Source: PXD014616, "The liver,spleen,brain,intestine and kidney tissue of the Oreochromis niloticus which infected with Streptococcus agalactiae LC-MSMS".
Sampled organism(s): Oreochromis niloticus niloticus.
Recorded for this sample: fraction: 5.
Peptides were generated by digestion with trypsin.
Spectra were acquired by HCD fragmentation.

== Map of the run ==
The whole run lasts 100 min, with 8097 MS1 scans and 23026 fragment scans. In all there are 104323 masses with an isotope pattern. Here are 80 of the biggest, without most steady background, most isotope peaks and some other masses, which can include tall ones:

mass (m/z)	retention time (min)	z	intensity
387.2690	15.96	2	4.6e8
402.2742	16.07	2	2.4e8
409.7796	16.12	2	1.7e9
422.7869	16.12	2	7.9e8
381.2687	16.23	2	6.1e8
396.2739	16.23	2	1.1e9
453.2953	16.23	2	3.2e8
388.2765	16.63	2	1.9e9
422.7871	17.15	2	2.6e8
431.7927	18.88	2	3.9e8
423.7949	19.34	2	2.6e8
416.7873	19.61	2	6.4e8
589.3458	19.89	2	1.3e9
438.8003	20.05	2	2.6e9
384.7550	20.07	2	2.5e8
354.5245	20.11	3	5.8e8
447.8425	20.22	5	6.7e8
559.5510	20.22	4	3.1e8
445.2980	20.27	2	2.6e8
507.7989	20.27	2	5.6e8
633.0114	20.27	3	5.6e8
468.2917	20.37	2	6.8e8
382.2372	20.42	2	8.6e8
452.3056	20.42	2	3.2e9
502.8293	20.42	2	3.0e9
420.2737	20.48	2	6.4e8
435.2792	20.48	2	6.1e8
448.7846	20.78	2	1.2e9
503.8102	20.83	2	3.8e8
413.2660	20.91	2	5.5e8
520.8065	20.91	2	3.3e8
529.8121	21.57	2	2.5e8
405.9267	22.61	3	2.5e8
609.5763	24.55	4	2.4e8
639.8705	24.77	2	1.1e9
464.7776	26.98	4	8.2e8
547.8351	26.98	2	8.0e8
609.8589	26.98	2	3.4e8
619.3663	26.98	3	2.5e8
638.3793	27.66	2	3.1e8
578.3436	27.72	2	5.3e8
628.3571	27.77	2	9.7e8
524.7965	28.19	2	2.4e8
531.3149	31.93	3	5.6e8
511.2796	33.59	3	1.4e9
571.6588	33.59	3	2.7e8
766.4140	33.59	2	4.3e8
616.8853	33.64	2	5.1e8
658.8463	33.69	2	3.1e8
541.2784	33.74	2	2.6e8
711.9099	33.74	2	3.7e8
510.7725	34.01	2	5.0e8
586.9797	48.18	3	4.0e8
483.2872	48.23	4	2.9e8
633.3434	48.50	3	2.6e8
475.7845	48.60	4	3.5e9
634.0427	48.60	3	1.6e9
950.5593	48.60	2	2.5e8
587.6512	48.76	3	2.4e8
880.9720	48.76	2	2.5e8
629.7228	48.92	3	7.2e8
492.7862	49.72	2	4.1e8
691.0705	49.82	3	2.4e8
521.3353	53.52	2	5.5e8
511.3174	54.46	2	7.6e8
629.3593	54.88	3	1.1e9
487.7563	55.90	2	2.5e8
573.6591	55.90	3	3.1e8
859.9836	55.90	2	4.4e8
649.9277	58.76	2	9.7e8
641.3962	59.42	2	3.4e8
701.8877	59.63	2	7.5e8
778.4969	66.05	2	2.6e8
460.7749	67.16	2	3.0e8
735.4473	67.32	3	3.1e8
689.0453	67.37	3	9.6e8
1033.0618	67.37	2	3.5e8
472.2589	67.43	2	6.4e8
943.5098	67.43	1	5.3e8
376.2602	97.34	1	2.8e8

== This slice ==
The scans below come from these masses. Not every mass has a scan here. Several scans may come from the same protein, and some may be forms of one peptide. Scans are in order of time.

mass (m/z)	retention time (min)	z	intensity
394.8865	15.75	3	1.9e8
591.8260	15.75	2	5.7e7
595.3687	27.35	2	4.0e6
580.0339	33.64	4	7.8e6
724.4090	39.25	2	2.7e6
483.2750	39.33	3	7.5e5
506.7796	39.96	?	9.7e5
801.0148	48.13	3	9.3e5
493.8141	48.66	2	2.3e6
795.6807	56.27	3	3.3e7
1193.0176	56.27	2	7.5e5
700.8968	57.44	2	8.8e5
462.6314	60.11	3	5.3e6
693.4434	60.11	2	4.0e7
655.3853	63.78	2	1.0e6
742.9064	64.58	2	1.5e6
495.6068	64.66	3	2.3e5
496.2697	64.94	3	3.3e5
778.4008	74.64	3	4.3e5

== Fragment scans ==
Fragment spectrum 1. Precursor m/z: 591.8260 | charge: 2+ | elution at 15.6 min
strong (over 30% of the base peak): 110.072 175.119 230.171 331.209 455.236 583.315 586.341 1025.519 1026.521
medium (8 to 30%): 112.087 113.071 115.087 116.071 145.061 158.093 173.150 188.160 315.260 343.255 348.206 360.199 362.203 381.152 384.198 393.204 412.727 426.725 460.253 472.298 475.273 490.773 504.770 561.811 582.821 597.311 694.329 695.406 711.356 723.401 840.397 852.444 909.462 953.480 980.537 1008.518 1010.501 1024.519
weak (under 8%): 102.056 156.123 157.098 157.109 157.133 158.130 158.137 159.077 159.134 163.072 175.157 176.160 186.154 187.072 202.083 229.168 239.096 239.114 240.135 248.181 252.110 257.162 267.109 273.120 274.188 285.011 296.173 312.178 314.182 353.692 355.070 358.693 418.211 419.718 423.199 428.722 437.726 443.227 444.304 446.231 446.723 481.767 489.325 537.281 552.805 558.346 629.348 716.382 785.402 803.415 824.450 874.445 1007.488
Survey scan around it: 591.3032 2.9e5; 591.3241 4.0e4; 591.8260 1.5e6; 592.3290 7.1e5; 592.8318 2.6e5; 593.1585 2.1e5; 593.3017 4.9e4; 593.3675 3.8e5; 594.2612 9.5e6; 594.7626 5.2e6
Peptide: [TMT6plex]-LENHEGVR
Confidence: 0.99
Protein: Pyruvate kinase (PKM, A0A669EHI4)
What each peak is:
m/z 102.06: imm(E)
m/z 110.07: imm(H)
m/z 112.09: imm(R-NH3)
m/z 157.10: int GV
m/z 157.11: y1-H2O
m/z 158.09: y1-NH3
m/z 159.08: int EG-CO
m/z 175.12: y1
m/z 187.07: int EG
m/z 230.17: intact tag
m/z 239.11: int HE-CO
m/z 252.11: int NH
m/z 257.16: y2-NH3
m/z 267.11: int HE
m/z 274.19: y2
m/z 314.18: y3-NH3
m/z 315.26: a1
m/z 331.21: y3
m/z 343.26: b1
m/z 353.69: b4-NH3++
m/z 362.20: b4++
m/z 381.15: int ENH
m/z 418.21: b5-NH3++
m/z 423.20: int HEGV
m/z 426.73: b5++
m/z 443.23: y4-NH3
m/z 444.30: a2
m/z 446.23: b6-H2O++
m/z 446.72: b6-NH3++
m/z 455.24: b6++
m/z 460.25: y4
m/z 472.30: b2
m/z 504.77: b7++
m/z 558.35: a3
m/z 582.82: precursor-H2O++
m/z 583.32: precursor-NH3++
m/z 586.34: b3
m/z 597.31: y5
m/z 694.33: y6-NH3
m/z 695.41: a4
m/z 711.36: y6
m/z 723.40: b4
m/z 824.45: a5
m/z 840.40: y7
m/z 852.44: b5
m/z 909.46: b6

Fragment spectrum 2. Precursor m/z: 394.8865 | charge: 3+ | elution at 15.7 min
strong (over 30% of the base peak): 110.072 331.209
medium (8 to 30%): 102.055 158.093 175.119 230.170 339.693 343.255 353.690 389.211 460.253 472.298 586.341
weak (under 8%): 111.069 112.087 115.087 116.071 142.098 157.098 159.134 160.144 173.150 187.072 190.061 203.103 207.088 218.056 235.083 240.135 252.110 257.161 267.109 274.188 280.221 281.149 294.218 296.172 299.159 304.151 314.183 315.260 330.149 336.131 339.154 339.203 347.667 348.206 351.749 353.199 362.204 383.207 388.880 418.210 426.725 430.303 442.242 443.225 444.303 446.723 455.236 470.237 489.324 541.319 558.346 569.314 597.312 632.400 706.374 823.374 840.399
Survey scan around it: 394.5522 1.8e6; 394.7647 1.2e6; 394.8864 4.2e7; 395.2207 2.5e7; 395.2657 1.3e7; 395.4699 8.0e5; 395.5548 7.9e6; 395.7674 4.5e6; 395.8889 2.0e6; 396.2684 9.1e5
The same neutral mass as scan 1, at another charge and at about the same time. Recurring here: scan 1's b5++, b6++, y1, y2, y3, y4, y5 and y7.
Peptide: [TMT6plex]-LENHEGVR
Confidence: 0.99
Protein: Pyruvate kinase (PKM, A0A669EHI4)
What each peak is:
m/z 102.06: imm(E)
m/z 110.07: imm(H)
m/z 112.09: imm(R-NH3)
m/z 157.10: int GV
m/z 158.09: y1-NH3
m/z 175.12: y1
m/z 187.07: int EG
m/z 230.17: intact tag
m/z 252.11: int NH
m/z 257.16: y2-NH3
m/z 267.11: int HE
m/z 274.19: y2
m/z 299.16: y5++
m/z 314.18: y3-NH3
m/z 315.26: a1
m/z 331.21: y3
m/z 343.26: b1
m/z 347.67: y6-NH3++
m/z 353.20: b4-H2O++
m/z 353.69: b4-NH3++
m/z 362.20: b4++
m/z 388.88: precursor-H2O+++
m/z 389.21: precursor-NH3+++
m/z 418.21: b5-NH3++
m/z 426.73: b5++
m/z 442.24: y4-H2O
m/z 443.23: y4-NH3
m/z 444.30: a2
m/z 446.72: b6-NH3++
m/z 455.24: b6++
m/z 460.25: y4
m/z 472.30: b2
m/z 558.35: a3
m/z 569.31: b3-NH3
m/z 586.34: b3
m/z 597.31: y5
m/z 706.37: b4-NH3
m/z 823.37: y7-NH3
m/z 840.40: y7

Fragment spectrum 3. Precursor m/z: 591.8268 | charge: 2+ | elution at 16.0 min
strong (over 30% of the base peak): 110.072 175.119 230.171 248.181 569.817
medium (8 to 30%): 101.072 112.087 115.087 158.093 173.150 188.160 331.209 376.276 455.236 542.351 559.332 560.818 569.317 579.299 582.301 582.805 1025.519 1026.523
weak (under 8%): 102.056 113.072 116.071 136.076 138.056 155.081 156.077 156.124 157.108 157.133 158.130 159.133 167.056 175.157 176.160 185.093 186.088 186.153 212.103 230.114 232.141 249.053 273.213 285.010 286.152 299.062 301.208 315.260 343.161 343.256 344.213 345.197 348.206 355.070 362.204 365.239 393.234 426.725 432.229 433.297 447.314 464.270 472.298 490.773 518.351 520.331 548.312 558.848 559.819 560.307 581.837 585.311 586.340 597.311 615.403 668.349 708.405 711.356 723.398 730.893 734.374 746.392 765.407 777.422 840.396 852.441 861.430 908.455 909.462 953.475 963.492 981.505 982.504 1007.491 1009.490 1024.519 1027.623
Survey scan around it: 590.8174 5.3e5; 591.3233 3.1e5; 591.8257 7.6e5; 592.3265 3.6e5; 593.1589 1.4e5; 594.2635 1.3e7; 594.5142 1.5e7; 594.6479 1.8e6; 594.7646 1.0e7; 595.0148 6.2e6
Same neutral mass as scan 2, in a different charge state and at about the same time. Shared peaks include scan 2's b3, b4++, b5++, b6++, y1, y3, y5 and y7.
Peptide: [TMT6plex]-LENHEGVR
Confidence: 0.99
Protein: Pyruvate kinase (PKM, A0A669EHI4)
What each peak is:
m/z 102.06: imm(E)
m/z 110.07: imm(H)
m/z 112.09: imm(R-NH3)
m/z 157.11: y1-H2O
m/z 158.09: y1-NH3
m/z 175.12: y1
m/z 230.17: intact tag
m/z 315.26: a1
m/z 331.21: y3
m/z 343.26: b1
m/z 362.20: b4++
m/z 426.73: b5++
m/z 455.24: b6++
m/z 472.30: b2
m/z 569.32: b3-NH3
m/z 579.30: y5-H2O
m/z 586.34: b3
m/z 597.31: y5
m/z 711.36: y6
m/z 723.40: b4
m/z 840.40: y7
m/z 852.44: b5
m/z 909.46: b6

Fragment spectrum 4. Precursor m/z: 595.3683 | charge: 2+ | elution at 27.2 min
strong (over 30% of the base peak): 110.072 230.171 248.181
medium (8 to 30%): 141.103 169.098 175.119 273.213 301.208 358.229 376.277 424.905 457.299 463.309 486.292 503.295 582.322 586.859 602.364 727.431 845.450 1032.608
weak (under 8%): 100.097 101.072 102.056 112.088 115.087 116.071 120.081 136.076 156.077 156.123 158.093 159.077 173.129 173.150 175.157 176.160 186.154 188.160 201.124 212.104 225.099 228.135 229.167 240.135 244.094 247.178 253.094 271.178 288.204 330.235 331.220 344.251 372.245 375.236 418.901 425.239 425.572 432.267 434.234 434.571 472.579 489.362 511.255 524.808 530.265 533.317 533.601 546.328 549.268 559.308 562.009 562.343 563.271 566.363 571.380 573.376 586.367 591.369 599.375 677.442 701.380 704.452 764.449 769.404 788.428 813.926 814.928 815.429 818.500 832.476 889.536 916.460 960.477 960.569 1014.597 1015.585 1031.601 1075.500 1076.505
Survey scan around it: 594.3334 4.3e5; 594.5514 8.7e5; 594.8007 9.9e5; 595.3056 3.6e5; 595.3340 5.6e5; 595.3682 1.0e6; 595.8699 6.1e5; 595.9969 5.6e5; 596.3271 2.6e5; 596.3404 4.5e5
Peptide: [TMT6plex]-AANLQSK[TMT6plex]
Confidence: 0.90
Protein: LIM domain binding 3b (ldb3b, A0A669F101)
What each peak is:
m/z 101.07: imm(Q)
m/z 230.17: intact tag
m/z 273.21: a1
m/z 301.21: b1
m/z 344.25: a2
m/z 372.25: b2
m/z 376.28: y1
m/z 463.31: y2
m/z 486.29: b3
m/z 571.38: a4
m/z 586.37: precursor-H2O++
m/z 586.86: precursor-NH3++
m/z 591.37: y3
m/z 599.38: b4
m/z 704.45: y4
m/z 727.43: b5
m/z 818.50: y5
m/z 889.54: y6

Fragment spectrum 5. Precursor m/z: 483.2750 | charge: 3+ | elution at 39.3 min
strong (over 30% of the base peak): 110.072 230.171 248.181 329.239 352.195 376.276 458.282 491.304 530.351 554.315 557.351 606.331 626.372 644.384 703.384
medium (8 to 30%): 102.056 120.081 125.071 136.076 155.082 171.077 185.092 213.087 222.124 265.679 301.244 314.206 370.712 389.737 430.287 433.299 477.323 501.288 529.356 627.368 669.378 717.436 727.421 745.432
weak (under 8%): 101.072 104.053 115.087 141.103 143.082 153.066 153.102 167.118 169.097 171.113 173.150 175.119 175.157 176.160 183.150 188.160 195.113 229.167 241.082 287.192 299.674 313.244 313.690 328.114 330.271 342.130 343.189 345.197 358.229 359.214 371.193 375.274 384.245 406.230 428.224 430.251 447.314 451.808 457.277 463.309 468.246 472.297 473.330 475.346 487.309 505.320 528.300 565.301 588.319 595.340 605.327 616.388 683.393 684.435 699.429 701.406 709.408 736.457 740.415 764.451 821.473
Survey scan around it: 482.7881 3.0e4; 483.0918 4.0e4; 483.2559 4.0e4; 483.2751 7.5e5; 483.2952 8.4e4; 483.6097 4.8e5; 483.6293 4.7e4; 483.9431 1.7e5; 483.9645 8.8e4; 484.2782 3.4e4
Peptide: [TMT6plex]-VEVSTPDDK[TMT6plex]
Confidence: 0.99
Protein: Microtubule-associated protein futsch (rab44, A0A669B4K8)
What each peak is:
m/z 102.06: imm(E)
m/z 185.09: int PD-CO
m/z 213.09: int PD
m/z 230.17: intact tag
m/z 301.24: a1
m/z 328.11: int PDD
m/z 329.24: b1
m/z 343.19: y4-H2O++
m/z 352.20: y4++
m/z 376.28: y1
m/z 430.29: a2
m/z 458.28: b2
m/z 491.30: y2
m/z 529.36: a3
m/z 557.35: b3
m/z 588.32: y3-H2O
m/z 606.33: y3
m/z 616.39: a4
m/z 626.37: b4-H2O
m/z 644.38: b4
m/z 703.38: y4
m/z 717.44: a5
m/z 727.42: b5-H2O
m/z 745.43: b5

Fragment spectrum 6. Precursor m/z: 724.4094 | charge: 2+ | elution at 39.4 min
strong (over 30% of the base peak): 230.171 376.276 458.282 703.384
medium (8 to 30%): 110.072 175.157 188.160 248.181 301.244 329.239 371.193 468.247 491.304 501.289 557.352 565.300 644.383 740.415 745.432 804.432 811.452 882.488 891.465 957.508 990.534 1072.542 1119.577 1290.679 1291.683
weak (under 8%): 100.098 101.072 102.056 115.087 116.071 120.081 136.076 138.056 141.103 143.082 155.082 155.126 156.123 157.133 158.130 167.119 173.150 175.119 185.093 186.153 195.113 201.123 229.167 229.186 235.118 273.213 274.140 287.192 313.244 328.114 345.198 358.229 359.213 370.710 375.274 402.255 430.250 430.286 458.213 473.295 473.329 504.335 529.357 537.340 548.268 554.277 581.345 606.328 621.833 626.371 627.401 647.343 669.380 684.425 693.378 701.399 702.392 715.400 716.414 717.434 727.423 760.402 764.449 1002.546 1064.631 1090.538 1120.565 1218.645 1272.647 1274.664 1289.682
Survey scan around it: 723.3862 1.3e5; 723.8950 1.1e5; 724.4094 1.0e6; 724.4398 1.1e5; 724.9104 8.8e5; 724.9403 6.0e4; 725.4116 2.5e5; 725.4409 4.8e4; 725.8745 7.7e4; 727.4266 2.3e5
Same neutral mass as scan 5, at another charge and at about the same time. The peaks in common include that scan's b2, b3, b4, b5, y1, y2, y3 and y4.
Peptide: [TMT6plex]-VEVSTPDDK[TMT6plex]
Confidence: 0.99
Protein: Microtubule-associated protein futsch (rab44, A0A669B4K8)
What each peak is:
m/z 102.06: imm(E)
m/z 230.17: intact tag
m/z 301.24: a1
m/z 328.11: int PDD
m/z 329.24: b1
m/z 376.28: y1
m/z 430.29: a2
m/z 458.28: b2
m/z 473.30: y2-H2O
m/z 491.30: y2
m/z 529.36: a3
m/z 557.35: b3
m/z 606.33: y3
m/z 626.37: b4-H2O
m/z 644.38: b4
m/z 703.38: y4
m/z 715.40: precursor-H2O++
m/z 717.43: a5
m/z 727.42: b5-H2O
m/z 745.43: b5
m/z 804.43: y5
m/z 891.47: y6
m/z 957.51: b7
m/z 990.53: y7
m/z 1072.54: b8
m/z 1119.58: y8

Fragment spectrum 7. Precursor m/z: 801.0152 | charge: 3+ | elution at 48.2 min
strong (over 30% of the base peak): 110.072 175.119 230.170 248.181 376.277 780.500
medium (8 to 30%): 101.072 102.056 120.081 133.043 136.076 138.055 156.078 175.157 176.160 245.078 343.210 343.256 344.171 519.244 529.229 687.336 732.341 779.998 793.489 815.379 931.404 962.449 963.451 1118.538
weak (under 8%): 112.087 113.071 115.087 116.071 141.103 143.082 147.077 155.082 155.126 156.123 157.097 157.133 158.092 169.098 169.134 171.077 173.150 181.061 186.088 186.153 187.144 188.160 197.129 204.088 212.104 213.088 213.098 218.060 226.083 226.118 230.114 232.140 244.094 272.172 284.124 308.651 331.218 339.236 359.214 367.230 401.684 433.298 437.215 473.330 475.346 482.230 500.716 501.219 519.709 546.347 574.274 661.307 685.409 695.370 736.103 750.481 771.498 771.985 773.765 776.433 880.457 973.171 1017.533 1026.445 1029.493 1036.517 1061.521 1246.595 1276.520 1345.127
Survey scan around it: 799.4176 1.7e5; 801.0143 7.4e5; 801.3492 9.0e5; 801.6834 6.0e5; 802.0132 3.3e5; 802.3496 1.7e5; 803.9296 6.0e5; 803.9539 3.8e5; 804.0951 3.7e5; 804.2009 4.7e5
Peptide: [TMT6plex]-EC[Carbamidomethyl]PADEC[Carbamidomethyl]GAGVFM[Oxidation]ASHFDR
Confidence: 0.99
Protein: Ubiquitin-ribosomal protein eS31 fusion protein (rps27a, I3KGK5)
What each peak is:
m/z 102.06: imm(E)
m/z 110.07: imm(H)
m/z 112.09: imm(R-NH3)
m/z 120.08: imm(F)
m/z 133.04: imm(C(cam))
m/z 158.09: y1-NH3
m/z 175.12: y1
m/z 186.09: int GAG
m/z 230.17: intact tag
m/z 284.12: int PAD
m/z 331.22: a1
m/z 359.21: b1
m/z 437.22: y3
m/z 519.24: b2
m/z 574.27: y4
m/z 661.31: y5
m/z 687.34: b4
m/z 732.34: y6
m/z 815.38: y7-CH4SO
m/z 931.40: b6
m/z 962.45: y8-CH4SO
m/z 963.45: y8-CH4SO isotope
m/z 1026.45: y8
m/z 1061.52: y9-CH4SO
m/z 1118.54: y10-CH4SO
m/z 1246.60: y12-CH4SO
m/z 1276.52: b10

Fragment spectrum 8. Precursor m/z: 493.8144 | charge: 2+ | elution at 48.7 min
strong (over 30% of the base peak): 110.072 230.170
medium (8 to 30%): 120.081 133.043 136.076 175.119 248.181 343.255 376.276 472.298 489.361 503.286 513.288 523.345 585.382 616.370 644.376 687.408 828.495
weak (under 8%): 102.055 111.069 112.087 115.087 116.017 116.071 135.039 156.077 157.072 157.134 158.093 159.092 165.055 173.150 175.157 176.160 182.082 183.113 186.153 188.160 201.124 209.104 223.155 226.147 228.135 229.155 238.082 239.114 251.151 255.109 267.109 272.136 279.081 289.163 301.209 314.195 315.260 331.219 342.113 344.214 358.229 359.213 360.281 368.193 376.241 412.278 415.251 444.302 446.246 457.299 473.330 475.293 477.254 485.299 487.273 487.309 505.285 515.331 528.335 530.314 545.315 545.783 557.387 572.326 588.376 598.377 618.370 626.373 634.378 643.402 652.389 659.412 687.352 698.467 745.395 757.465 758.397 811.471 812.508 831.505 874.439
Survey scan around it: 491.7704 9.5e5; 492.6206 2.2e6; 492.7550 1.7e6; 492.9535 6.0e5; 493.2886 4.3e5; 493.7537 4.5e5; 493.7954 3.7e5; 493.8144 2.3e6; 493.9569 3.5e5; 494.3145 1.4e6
Peptide: [TMT6plex]-LELIGGR
Confidence: 0.90
Protein: Beta-1,4-galactosyltransferase (si:dkey-199f5.8, A0A669BQK4)
What each peak is:
m/z 102.06: imm(E)
m/z 112.09: imm(R-NH3)
m/z 158.09: y1-NH3
m/z 175.12: y1
m/z 230.17: intact tag
m/z 272.14: y3-NH3
m/z 289.16: y3
m/z 315.26: a1
m/z 343.26: b1
m/z 444.30: a2
m/z 472.30: b2
m/z 485.30: precursor-NH3++
m/z 515.33: y5
m/z 557.39: a3
m/z 585.38: b3
m/z 644.38: y6
m/z 698.47: b4
m/z 812.51: b6

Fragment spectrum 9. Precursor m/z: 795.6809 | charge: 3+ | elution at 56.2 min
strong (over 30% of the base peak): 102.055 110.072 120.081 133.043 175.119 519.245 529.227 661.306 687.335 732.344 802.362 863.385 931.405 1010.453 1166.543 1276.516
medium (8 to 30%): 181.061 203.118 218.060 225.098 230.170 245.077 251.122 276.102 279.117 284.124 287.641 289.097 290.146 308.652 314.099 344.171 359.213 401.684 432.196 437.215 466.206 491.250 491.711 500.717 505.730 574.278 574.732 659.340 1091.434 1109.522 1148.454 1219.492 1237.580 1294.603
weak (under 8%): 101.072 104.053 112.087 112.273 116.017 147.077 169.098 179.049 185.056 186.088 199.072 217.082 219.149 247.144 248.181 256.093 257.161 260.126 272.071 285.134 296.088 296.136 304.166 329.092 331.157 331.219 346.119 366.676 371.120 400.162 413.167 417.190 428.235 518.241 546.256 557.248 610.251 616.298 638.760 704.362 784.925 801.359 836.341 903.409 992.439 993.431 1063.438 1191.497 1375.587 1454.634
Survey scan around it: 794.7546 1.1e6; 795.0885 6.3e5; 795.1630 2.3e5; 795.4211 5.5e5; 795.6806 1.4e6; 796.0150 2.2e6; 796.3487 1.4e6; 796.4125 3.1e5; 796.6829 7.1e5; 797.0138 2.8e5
Relative to scan 7, the neutral mass is about 16.00 Da lighter. Recurring here: that scan's b4, b6, b10, y1, y3, y4, y5 and y6. Moved by the same mass: that scan's y8 to 1010.45.
Peptide: [TMT6plex]-EC[Carbamidomethyl]PADEC[Carbamidomethyl]GAGVFMASHFDR
Confidence: 0.99
Protein: Ubiquitin-ribosomal protein eS31 fusion protein (rps27a, I3KGK5)
What each peak is:
m/z 102.06: imm(E)
m/z 104.05: imm(M)
m/z 110.07: imm(H)
m/z 112.09: imm(R-NH3)
m/z 120.08: imm(F)
m/z 133.04: imm(C(cam))
m/z 169.10: int PA
m/z 175.12: y1
m/z 186.09: int GAG
m/z 217.08: int DE-CO
m/z 218.06: int C[Carbamidomethyl]G
m/z 219.15: int VF-CO
m/z 225.10: int SH
m/z 230.17: intact tag
m/z 245.08: int DE
m/z 247.14: int VF
m/z 251.12: int FM-CO
m/z 279.12: int FM
m/z 284.12: int PAD
m/z 285.13: int HF
m/z 287.64: y4++
m/z 289.10: int C[Carbamidomethyl]GA
m/z 290.15: y2
m/z 296.14: int ASH
m/z 304.17: int GVF
m/z 331.16: y5++
m/z 331.22: a1
m/z 346.12: int C[Carbamidomethyl]GAG
m/z 359.21: b1
m/z 366.68: y6++
m/z 400.16: int HFD
m/z 413.17: int PADE
m/z 432.20: y7++
m/z 437.22: y3
m/z 491.25: a2
m/z 505.73: y8++
m/z 519.25: b2
m/z 546.26: y9-H2O++
m/z 557.25: y4-NH3
m/z 574.28: y4
m/z 616.30: b3
m/z 659.34: a4
m/z 661.31: y5
m/z 687.34: b4
m/z 732.34: y6
m/z 802.36: b5
m/z 863.39: y7
m/z 903.41: a6
m/z 931.41: b6
m/z 992.44: y8-H2O
m/z 993.43: y8-NH3
m/z 1010.45: y8
m/z 1063.44: a7
m/z 1091.43: b7
m/z 1109.52: y9
m/z 1148.45: b8
m/z 1166.54: y10
m/z 1191.50: a9
m/z 1219.49: b9
m/z 1237.58: y11
m/z 1276.52: b10
m/z 1294.60: y12
m/z 1375.59: b11
m/z 1454.63: y13

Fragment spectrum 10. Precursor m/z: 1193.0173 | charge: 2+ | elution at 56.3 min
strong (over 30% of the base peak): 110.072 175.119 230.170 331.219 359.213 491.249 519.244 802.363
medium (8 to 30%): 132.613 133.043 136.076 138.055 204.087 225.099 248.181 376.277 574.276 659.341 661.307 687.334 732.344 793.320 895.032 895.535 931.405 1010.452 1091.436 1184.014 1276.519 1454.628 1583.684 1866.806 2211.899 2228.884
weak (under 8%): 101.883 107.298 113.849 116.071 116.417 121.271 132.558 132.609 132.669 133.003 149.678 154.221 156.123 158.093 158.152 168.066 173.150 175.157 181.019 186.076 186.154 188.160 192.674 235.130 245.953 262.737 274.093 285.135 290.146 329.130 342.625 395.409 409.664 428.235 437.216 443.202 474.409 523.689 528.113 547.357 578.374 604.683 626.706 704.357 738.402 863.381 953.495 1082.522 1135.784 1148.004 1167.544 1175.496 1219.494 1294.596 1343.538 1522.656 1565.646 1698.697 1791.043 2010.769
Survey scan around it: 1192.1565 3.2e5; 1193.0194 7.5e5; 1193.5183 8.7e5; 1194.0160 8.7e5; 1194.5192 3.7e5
The same neutral mass as scan 9, in a different charge state and at about the same time. Recurring here: scan 9's y3, y4, y5, y6, y7, y8, y12 and y13.
Peptide: [TMT6plex]-EC[Carbamidomethyl]PADEC[Carbamidomethyl]GAGVFMASHFDR
Confidence: 0.99
Protein: Ubiquitin-ribosomal protein eS31 fusion protein (rps27a, I3KGK5)
What each peak is:
m/z 110.07: imm(H)
m/z 133.04: imm(C(cam))
m/z 158.09: y1-NH3
m/z 175.12: y1
m/z 225.10: int SH
m/z 230.17: intact tag
m/z 285.14: int HF
m/z 290.15: y2
m/z 329.13: int C[Carbamidomethyl]PA
m/z 331.22: a1
m/z 359.21: b1
m/z 437.22: y3
m/z 443.20: int ASHF
m/z 491.25: a2
m/z 519.24: b2
m/z 574.28: y4
m/z 659.34: a4
m/z 661.31: y5
m/z 687.33: b4
m/z 732.34: y6
m/z 802.36: b5
m/z 863.38: y7
m/z 931.41: b6
m/z 1010.45: y8
m/z 1091.44: b7
m/z 1184.01: precursor-H2O++
m/z 1219.49: b9
m/z 1276.52: b10
m/z 1294.60: y12
m/z 1454.63: y13
m/z 1522.66: b12
m/z 1583.68: y14
m/z 1698.70: y15
m/z 1866.81: y17

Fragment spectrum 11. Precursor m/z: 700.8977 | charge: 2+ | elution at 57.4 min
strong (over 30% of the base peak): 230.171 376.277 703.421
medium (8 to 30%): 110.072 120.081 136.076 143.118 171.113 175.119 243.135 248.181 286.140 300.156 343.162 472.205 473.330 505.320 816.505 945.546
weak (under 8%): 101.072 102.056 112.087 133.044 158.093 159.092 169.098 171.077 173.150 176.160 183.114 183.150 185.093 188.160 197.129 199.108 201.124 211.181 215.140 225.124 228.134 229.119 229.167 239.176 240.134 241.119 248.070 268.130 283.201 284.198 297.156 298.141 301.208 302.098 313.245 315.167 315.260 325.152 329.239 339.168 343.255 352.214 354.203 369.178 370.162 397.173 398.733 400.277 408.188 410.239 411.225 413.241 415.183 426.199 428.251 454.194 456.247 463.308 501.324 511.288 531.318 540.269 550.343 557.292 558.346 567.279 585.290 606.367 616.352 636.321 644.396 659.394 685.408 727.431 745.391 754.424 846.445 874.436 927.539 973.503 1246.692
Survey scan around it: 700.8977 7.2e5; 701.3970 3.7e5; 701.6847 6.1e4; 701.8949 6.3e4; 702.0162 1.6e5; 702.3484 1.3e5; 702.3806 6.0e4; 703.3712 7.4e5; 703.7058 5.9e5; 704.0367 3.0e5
Peptide: GDLGIEIPTEK[TMT6plex]
Confidence: 0.98
Protein: Pyruvate kinase (PKM, A0A669EHI4)
What each peak is:
m/z 102.06: imm(E)
m/z 230.17: intact tag
m/z 268.13: b3-H2O
m/z 284.20: int LGI
m/z 286.14: b3
m/z 300.16: int GIE
m/z 315.17: a4
m/z 325.15: b4-H2O
m/z 343.16: b4
m/z 376.28: y1
m/z 413.24: int LGIE
m/z 428.25: a5
m/z 456.25: b5
m/z 505.32: y2
m/z 557.29: a6
m/z 567.28: b6-H2O
m/z 585.29: b6
m/z 606.37: y3
m/z 685.41: y4-H2O
m/z 703.42: y4
m/z 816.51: y5
m/z 927.54: y6-H2O
m/z 945.55: y6

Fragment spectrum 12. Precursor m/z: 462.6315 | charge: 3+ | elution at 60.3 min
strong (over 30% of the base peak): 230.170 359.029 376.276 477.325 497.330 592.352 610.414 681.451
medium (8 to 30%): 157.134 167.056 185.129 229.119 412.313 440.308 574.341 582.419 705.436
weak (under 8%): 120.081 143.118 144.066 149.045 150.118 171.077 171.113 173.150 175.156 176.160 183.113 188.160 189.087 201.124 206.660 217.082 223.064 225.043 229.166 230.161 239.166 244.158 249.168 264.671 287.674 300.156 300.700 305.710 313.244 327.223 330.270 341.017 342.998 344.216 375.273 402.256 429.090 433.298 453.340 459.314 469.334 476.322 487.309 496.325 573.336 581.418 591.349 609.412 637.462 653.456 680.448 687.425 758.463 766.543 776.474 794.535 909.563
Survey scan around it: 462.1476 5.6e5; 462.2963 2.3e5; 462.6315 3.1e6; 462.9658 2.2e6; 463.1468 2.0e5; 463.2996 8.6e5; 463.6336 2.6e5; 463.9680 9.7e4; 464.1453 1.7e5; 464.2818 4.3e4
Peptide: [TMT6plex]-PIGIALDTK[TMT6plex]
Confidence: 0.95
Protein: Pyruvate kinase (PKM, A0A669EHI4)
What each peak is:
m/z 143.12: int IG-CO
m/z 157.13: int IA-CO
m/z 171.11: int IG
m/z 185.13: int IA
m/z 189.09: int DT-CO
m/z 201.12: int LD-CO
m/z 217.08: int DT
m/z 229.12: int LD
m/z 230.16: y2-H2O++
m/z 230.17: intact tag
m/z 239.17: y2++
m/z 287.67: y3-H2O++
m/z 300.16: int ALD
m/z 327.22: b1
m/z 344.22: y4-H2O++
m/z 376.28: y1
m/z 412.31: a2
m/z 440.31: b2
m/z 459.31: y2-H2O
m/z 469.33: a3
m/z 477.33: y2
m/z 497.33: b3
m/z 574.34: y3-H2O
m/z 582.42: a4
m/z 592.35: y3
m/z 610.41: b4
m/z 653.46: a5
m/z 681.45: b5
m/z 687.43: y4-H2O
m/z 705.44: y4
m/z 758.46: y5-H2O
m/z 766.54: a6
m/z 776.47: y5
m/z 794.54: b6
m/z 909.56: b7

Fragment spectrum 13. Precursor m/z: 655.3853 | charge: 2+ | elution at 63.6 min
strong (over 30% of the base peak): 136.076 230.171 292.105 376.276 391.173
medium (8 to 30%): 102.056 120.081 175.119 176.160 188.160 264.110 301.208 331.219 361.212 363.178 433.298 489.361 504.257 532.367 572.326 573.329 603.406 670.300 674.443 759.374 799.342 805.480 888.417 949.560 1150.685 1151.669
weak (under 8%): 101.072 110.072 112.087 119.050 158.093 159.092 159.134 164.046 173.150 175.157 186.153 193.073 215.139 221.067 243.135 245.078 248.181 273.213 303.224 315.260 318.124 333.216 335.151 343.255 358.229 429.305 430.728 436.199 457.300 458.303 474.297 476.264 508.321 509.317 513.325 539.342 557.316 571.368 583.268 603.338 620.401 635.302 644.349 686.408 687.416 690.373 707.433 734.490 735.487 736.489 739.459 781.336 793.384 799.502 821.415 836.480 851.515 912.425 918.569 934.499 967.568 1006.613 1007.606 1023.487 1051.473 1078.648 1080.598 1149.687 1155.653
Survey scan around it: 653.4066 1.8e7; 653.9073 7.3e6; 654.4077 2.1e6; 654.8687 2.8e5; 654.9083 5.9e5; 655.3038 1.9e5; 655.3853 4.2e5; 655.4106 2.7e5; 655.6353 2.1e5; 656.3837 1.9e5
Peptide: [TMT6plex]-MLESMIK[TMT6plex]
Confidence: 0.80
Other candidates: anything else [0.20]
Protein: Pyruvate kinase (PKM, A0A669EHI4), if the peptide is right
What each peak is:
m/z 102.06: imm(E)
m/z 230.17: intact tag
m/z 333.22: a1
m/z 361.21: b1
m/z 376.28: y1
m/z 474.30: b2
m/z 489.36: y2
m/z 603.34: b3
m/z 620.40: y3
m/z 690.37: b4
m/z 707.43: y4
m/z 821.42: b5
m/z 836.48: y5
m/z 934.50: b6
m/z 949.56: y6

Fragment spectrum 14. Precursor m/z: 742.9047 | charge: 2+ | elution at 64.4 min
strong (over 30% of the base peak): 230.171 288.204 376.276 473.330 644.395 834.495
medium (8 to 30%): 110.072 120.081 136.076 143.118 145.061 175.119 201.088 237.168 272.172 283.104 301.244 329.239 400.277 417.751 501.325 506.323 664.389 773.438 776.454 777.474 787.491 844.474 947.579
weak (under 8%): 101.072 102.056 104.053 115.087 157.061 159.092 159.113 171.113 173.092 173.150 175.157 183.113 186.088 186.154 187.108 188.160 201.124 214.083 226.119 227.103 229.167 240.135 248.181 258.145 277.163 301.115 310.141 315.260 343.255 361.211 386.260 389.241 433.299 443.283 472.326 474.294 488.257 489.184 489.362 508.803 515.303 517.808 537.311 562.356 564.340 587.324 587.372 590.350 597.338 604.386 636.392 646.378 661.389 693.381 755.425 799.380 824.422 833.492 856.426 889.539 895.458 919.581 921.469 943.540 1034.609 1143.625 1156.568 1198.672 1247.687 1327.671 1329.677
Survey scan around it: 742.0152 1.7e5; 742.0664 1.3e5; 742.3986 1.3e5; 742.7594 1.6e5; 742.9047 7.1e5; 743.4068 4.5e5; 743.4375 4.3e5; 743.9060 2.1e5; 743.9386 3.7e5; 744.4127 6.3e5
Peptide: [TMT6plex]-VNFAMEMGK[TMT6plex]
Confidence: 0.90
Protein: Pyruvate kinase (PKM, A0A669EHI4)
What each peak is:
m/z 102.06: imm(E)
m/z 104.05: imm(M)
m/z 120.08: imm(F)
m/z 230.17: intact tag
m/z 301.24: a1
m/z 329.24: b1
m/z 376.28: y1
m/z 433.30: y2
m/z 443.28: b2
m/z 562.36: a3
m/z 564.34: y3
m/z 590.35: b3
m/z 661.39: b4
m/z 693.38: y4
m/z 824.42: y5
m/z 895.46: y6
m/z 921.47: b6
m/z 1156.57: y8

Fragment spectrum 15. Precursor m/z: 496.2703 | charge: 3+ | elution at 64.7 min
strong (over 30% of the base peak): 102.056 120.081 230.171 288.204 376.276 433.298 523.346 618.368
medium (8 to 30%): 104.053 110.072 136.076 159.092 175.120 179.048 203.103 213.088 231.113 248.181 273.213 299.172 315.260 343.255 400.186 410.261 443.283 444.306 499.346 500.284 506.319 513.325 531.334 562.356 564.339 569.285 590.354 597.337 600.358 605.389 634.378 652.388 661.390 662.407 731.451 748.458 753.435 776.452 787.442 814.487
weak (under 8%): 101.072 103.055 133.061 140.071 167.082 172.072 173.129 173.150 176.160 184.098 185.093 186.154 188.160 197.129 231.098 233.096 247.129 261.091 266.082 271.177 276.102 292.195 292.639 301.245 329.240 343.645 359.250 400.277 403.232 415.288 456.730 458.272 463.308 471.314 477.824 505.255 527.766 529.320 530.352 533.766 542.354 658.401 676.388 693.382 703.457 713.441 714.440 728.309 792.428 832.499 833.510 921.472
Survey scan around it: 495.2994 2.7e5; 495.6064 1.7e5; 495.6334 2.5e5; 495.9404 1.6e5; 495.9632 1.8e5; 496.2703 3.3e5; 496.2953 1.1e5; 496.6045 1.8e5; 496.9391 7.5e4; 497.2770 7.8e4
Peptide: [TMT6plex]-VNFAMEMGK[TMT6plex] with an M+2 precursor
Confidence: 0.90
Protein: Pyruvate kinase (PKM, A0A669EHI4)
What each peak is:
m/z 102.06: imm(E)
m/z 104.05: imm(M)
m/z 120.08: imm(F)
m/z 230.17: intact tag
m/z 301.25: a1
m/z 329.24: b1
m/z 359.25: y1-NH3
m/z 376.28: y1
m/z 415.29: a2
m/z 433.30: y2
m/z 443.28: b2
m/z 562.36: a3
m/z 564.34: y3
m/z 590.35: b3
m/z 661.39: b4
m/z 693.38: y4
m/z 792.43: b5
m/z 921.47: b6

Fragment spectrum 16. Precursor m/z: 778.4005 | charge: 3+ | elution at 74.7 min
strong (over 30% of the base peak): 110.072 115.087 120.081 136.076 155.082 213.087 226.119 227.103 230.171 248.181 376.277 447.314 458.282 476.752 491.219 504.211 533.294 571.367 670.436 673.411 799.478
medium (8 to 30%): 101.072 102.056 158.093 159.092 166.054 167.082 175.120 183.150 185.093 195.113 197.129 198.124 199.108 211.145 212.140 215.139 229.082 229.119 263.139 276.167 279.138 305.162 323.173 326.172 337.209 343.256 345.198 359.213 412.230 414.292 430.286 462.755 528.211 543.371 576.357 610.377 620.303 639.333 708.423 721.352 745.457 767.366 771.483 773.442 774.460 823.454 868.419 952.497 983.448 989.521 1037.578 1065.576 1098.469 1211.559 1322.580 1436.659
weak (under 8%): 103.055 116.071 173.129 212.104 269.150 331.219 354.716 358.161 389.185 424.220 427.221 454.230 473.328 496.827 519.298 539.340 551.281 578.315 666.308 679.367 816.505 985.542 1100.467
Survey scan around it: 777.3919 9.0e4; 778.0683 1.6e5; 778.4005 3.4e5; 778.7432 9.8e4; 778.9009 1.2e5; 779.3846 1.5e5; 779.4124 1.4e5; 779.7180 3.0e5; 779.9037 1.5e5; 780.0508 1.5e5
Peptide: [TMT6plex]-EVIVEPPQLDDFTNTETR with an M+1 precursor
Confidence: 0.99
Protein: Microtubule-associated protein futsch (rab44, A0A669B4K8)
What each peak is:
m/z 101.07: imm(Q)
m/z 102.06: imm(E)
m/z 120.08: imm(F)
m/z 158.09: y1-NH3
m/z 175.12: y1
m/z 230.17: intact tag
m/z 276.17: y2
m/z 323.17: int PPQ
m/z 326.17: int VEP
m/z 331.22: a1
m/z 359.21: b1
m/z 430.29: a2
m/z 454.23: int PQLD
m/z 458.28: b2
m/z 491.22: int LDDF
m/z 543.37: a3
m/z 551.28: int PPQLD
m/z 571.37: b3
m/z 620.30: y5
m/z 666.31: int PPQLDD
m/z 670.44: b4
m/z 721.35: y6
m/z 767.37: y13++
m/z 771.48: a5
m/z 799.48: b5
m/z 868.42: y7
m/z 983.45: y8
m/z 1098.47: y9
m/z 1211.56: y10
m/z 1322.58: y11-NH3
m/z 1436.66: y12

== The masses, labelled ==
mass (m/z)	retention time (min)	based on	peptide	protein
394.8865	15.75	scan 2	[TMT6plex]-LENHEGVR	PKM
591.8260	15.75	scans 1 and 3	[TMT6plex]-LENHEGVR	PKM
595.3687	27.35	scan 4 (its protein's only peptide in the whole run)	[TMT6plex]-AANLQSK[TMT6plex]	ldb3b (rests on one peptide)
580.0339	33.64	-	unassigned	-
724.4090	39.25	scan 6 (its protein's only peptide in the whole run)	[TMT6plex]-VEVSTPDDK[TMT6plex]	rab44 (rests on one peptide)
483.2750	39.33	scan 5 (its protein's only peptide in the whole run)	[TMT6plex]-VEVSTPDDK[TMT6plex]	rab44 (rests on one peptide)
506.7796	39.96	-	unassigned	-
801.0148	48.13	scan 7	[TMT6plex]-EC[Carbamidomethyl]PADEC[Carbamidomethyl]GAGVFM[Oxidation]ASHFDR	rps27a
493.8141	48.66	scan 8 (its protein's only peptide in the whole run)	[TMT6plex]-LELIGGR	si:dkey-199f5.8 (rests on one peptide)
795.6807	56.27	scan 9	[TMT6plex]-EC[Carbamidomethyl]PADEC[Carbamidomethyl]GAGVFMASHFDR	rps27a
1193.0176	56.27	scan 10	[TMT6plex]-EC[Carbamidomethyl]PADEC[Carbamidomethyl]GAGVFMASHFDR	rps27a
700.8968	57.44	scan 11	GDLGIEIPTEK[TMT6plex]	PKM
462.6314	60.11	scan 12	[TMT6plex]-PIGIALDTK[TMT6plex]	PKM
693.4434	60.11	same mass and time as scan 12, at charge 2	[TMT6plex]-PIGIALDTK[TMT6plex]	PKM
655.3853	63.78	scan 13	[TMT6plex]-MLESMIK[TMT6plex] (uncertain)	PKM, if the peptide is right
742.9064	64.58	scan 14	[TMT6plex]-VNFAMEMGK[TMT6plex]	PKM
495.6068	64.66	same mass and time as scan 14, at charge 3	[TMT6plex]-VNFAMEMGK[TMT6plex]	PKM
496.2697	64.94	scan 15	[TMT6plex]-VNFAMEMGK[TMT6plex] with an M+2 precursor	PKM
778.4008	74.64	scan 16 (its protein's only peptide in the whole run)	[TMT6plex]-EVIVEPPQLDDFTNTETR with an M+1 precursor	rab44 (rests on one peptide)

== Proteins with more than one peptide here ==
- Scans 1, 2, 3, 11, 12, 14 and 15: 4 peptides of Pyruvate kinase (PKM, A0A669EHI4). These scans cover residues 172-180, 336-343, 360-370 and 555-563 of its 596 residues. Scan 13 may belong here too.
- Scans 5, 6 and 16: 2 peptides of Microtubule-associated protein futsch (rab44, A0A669B4K8). These scans cover residues 613-621 and 4121-4138 of its 4643 residues.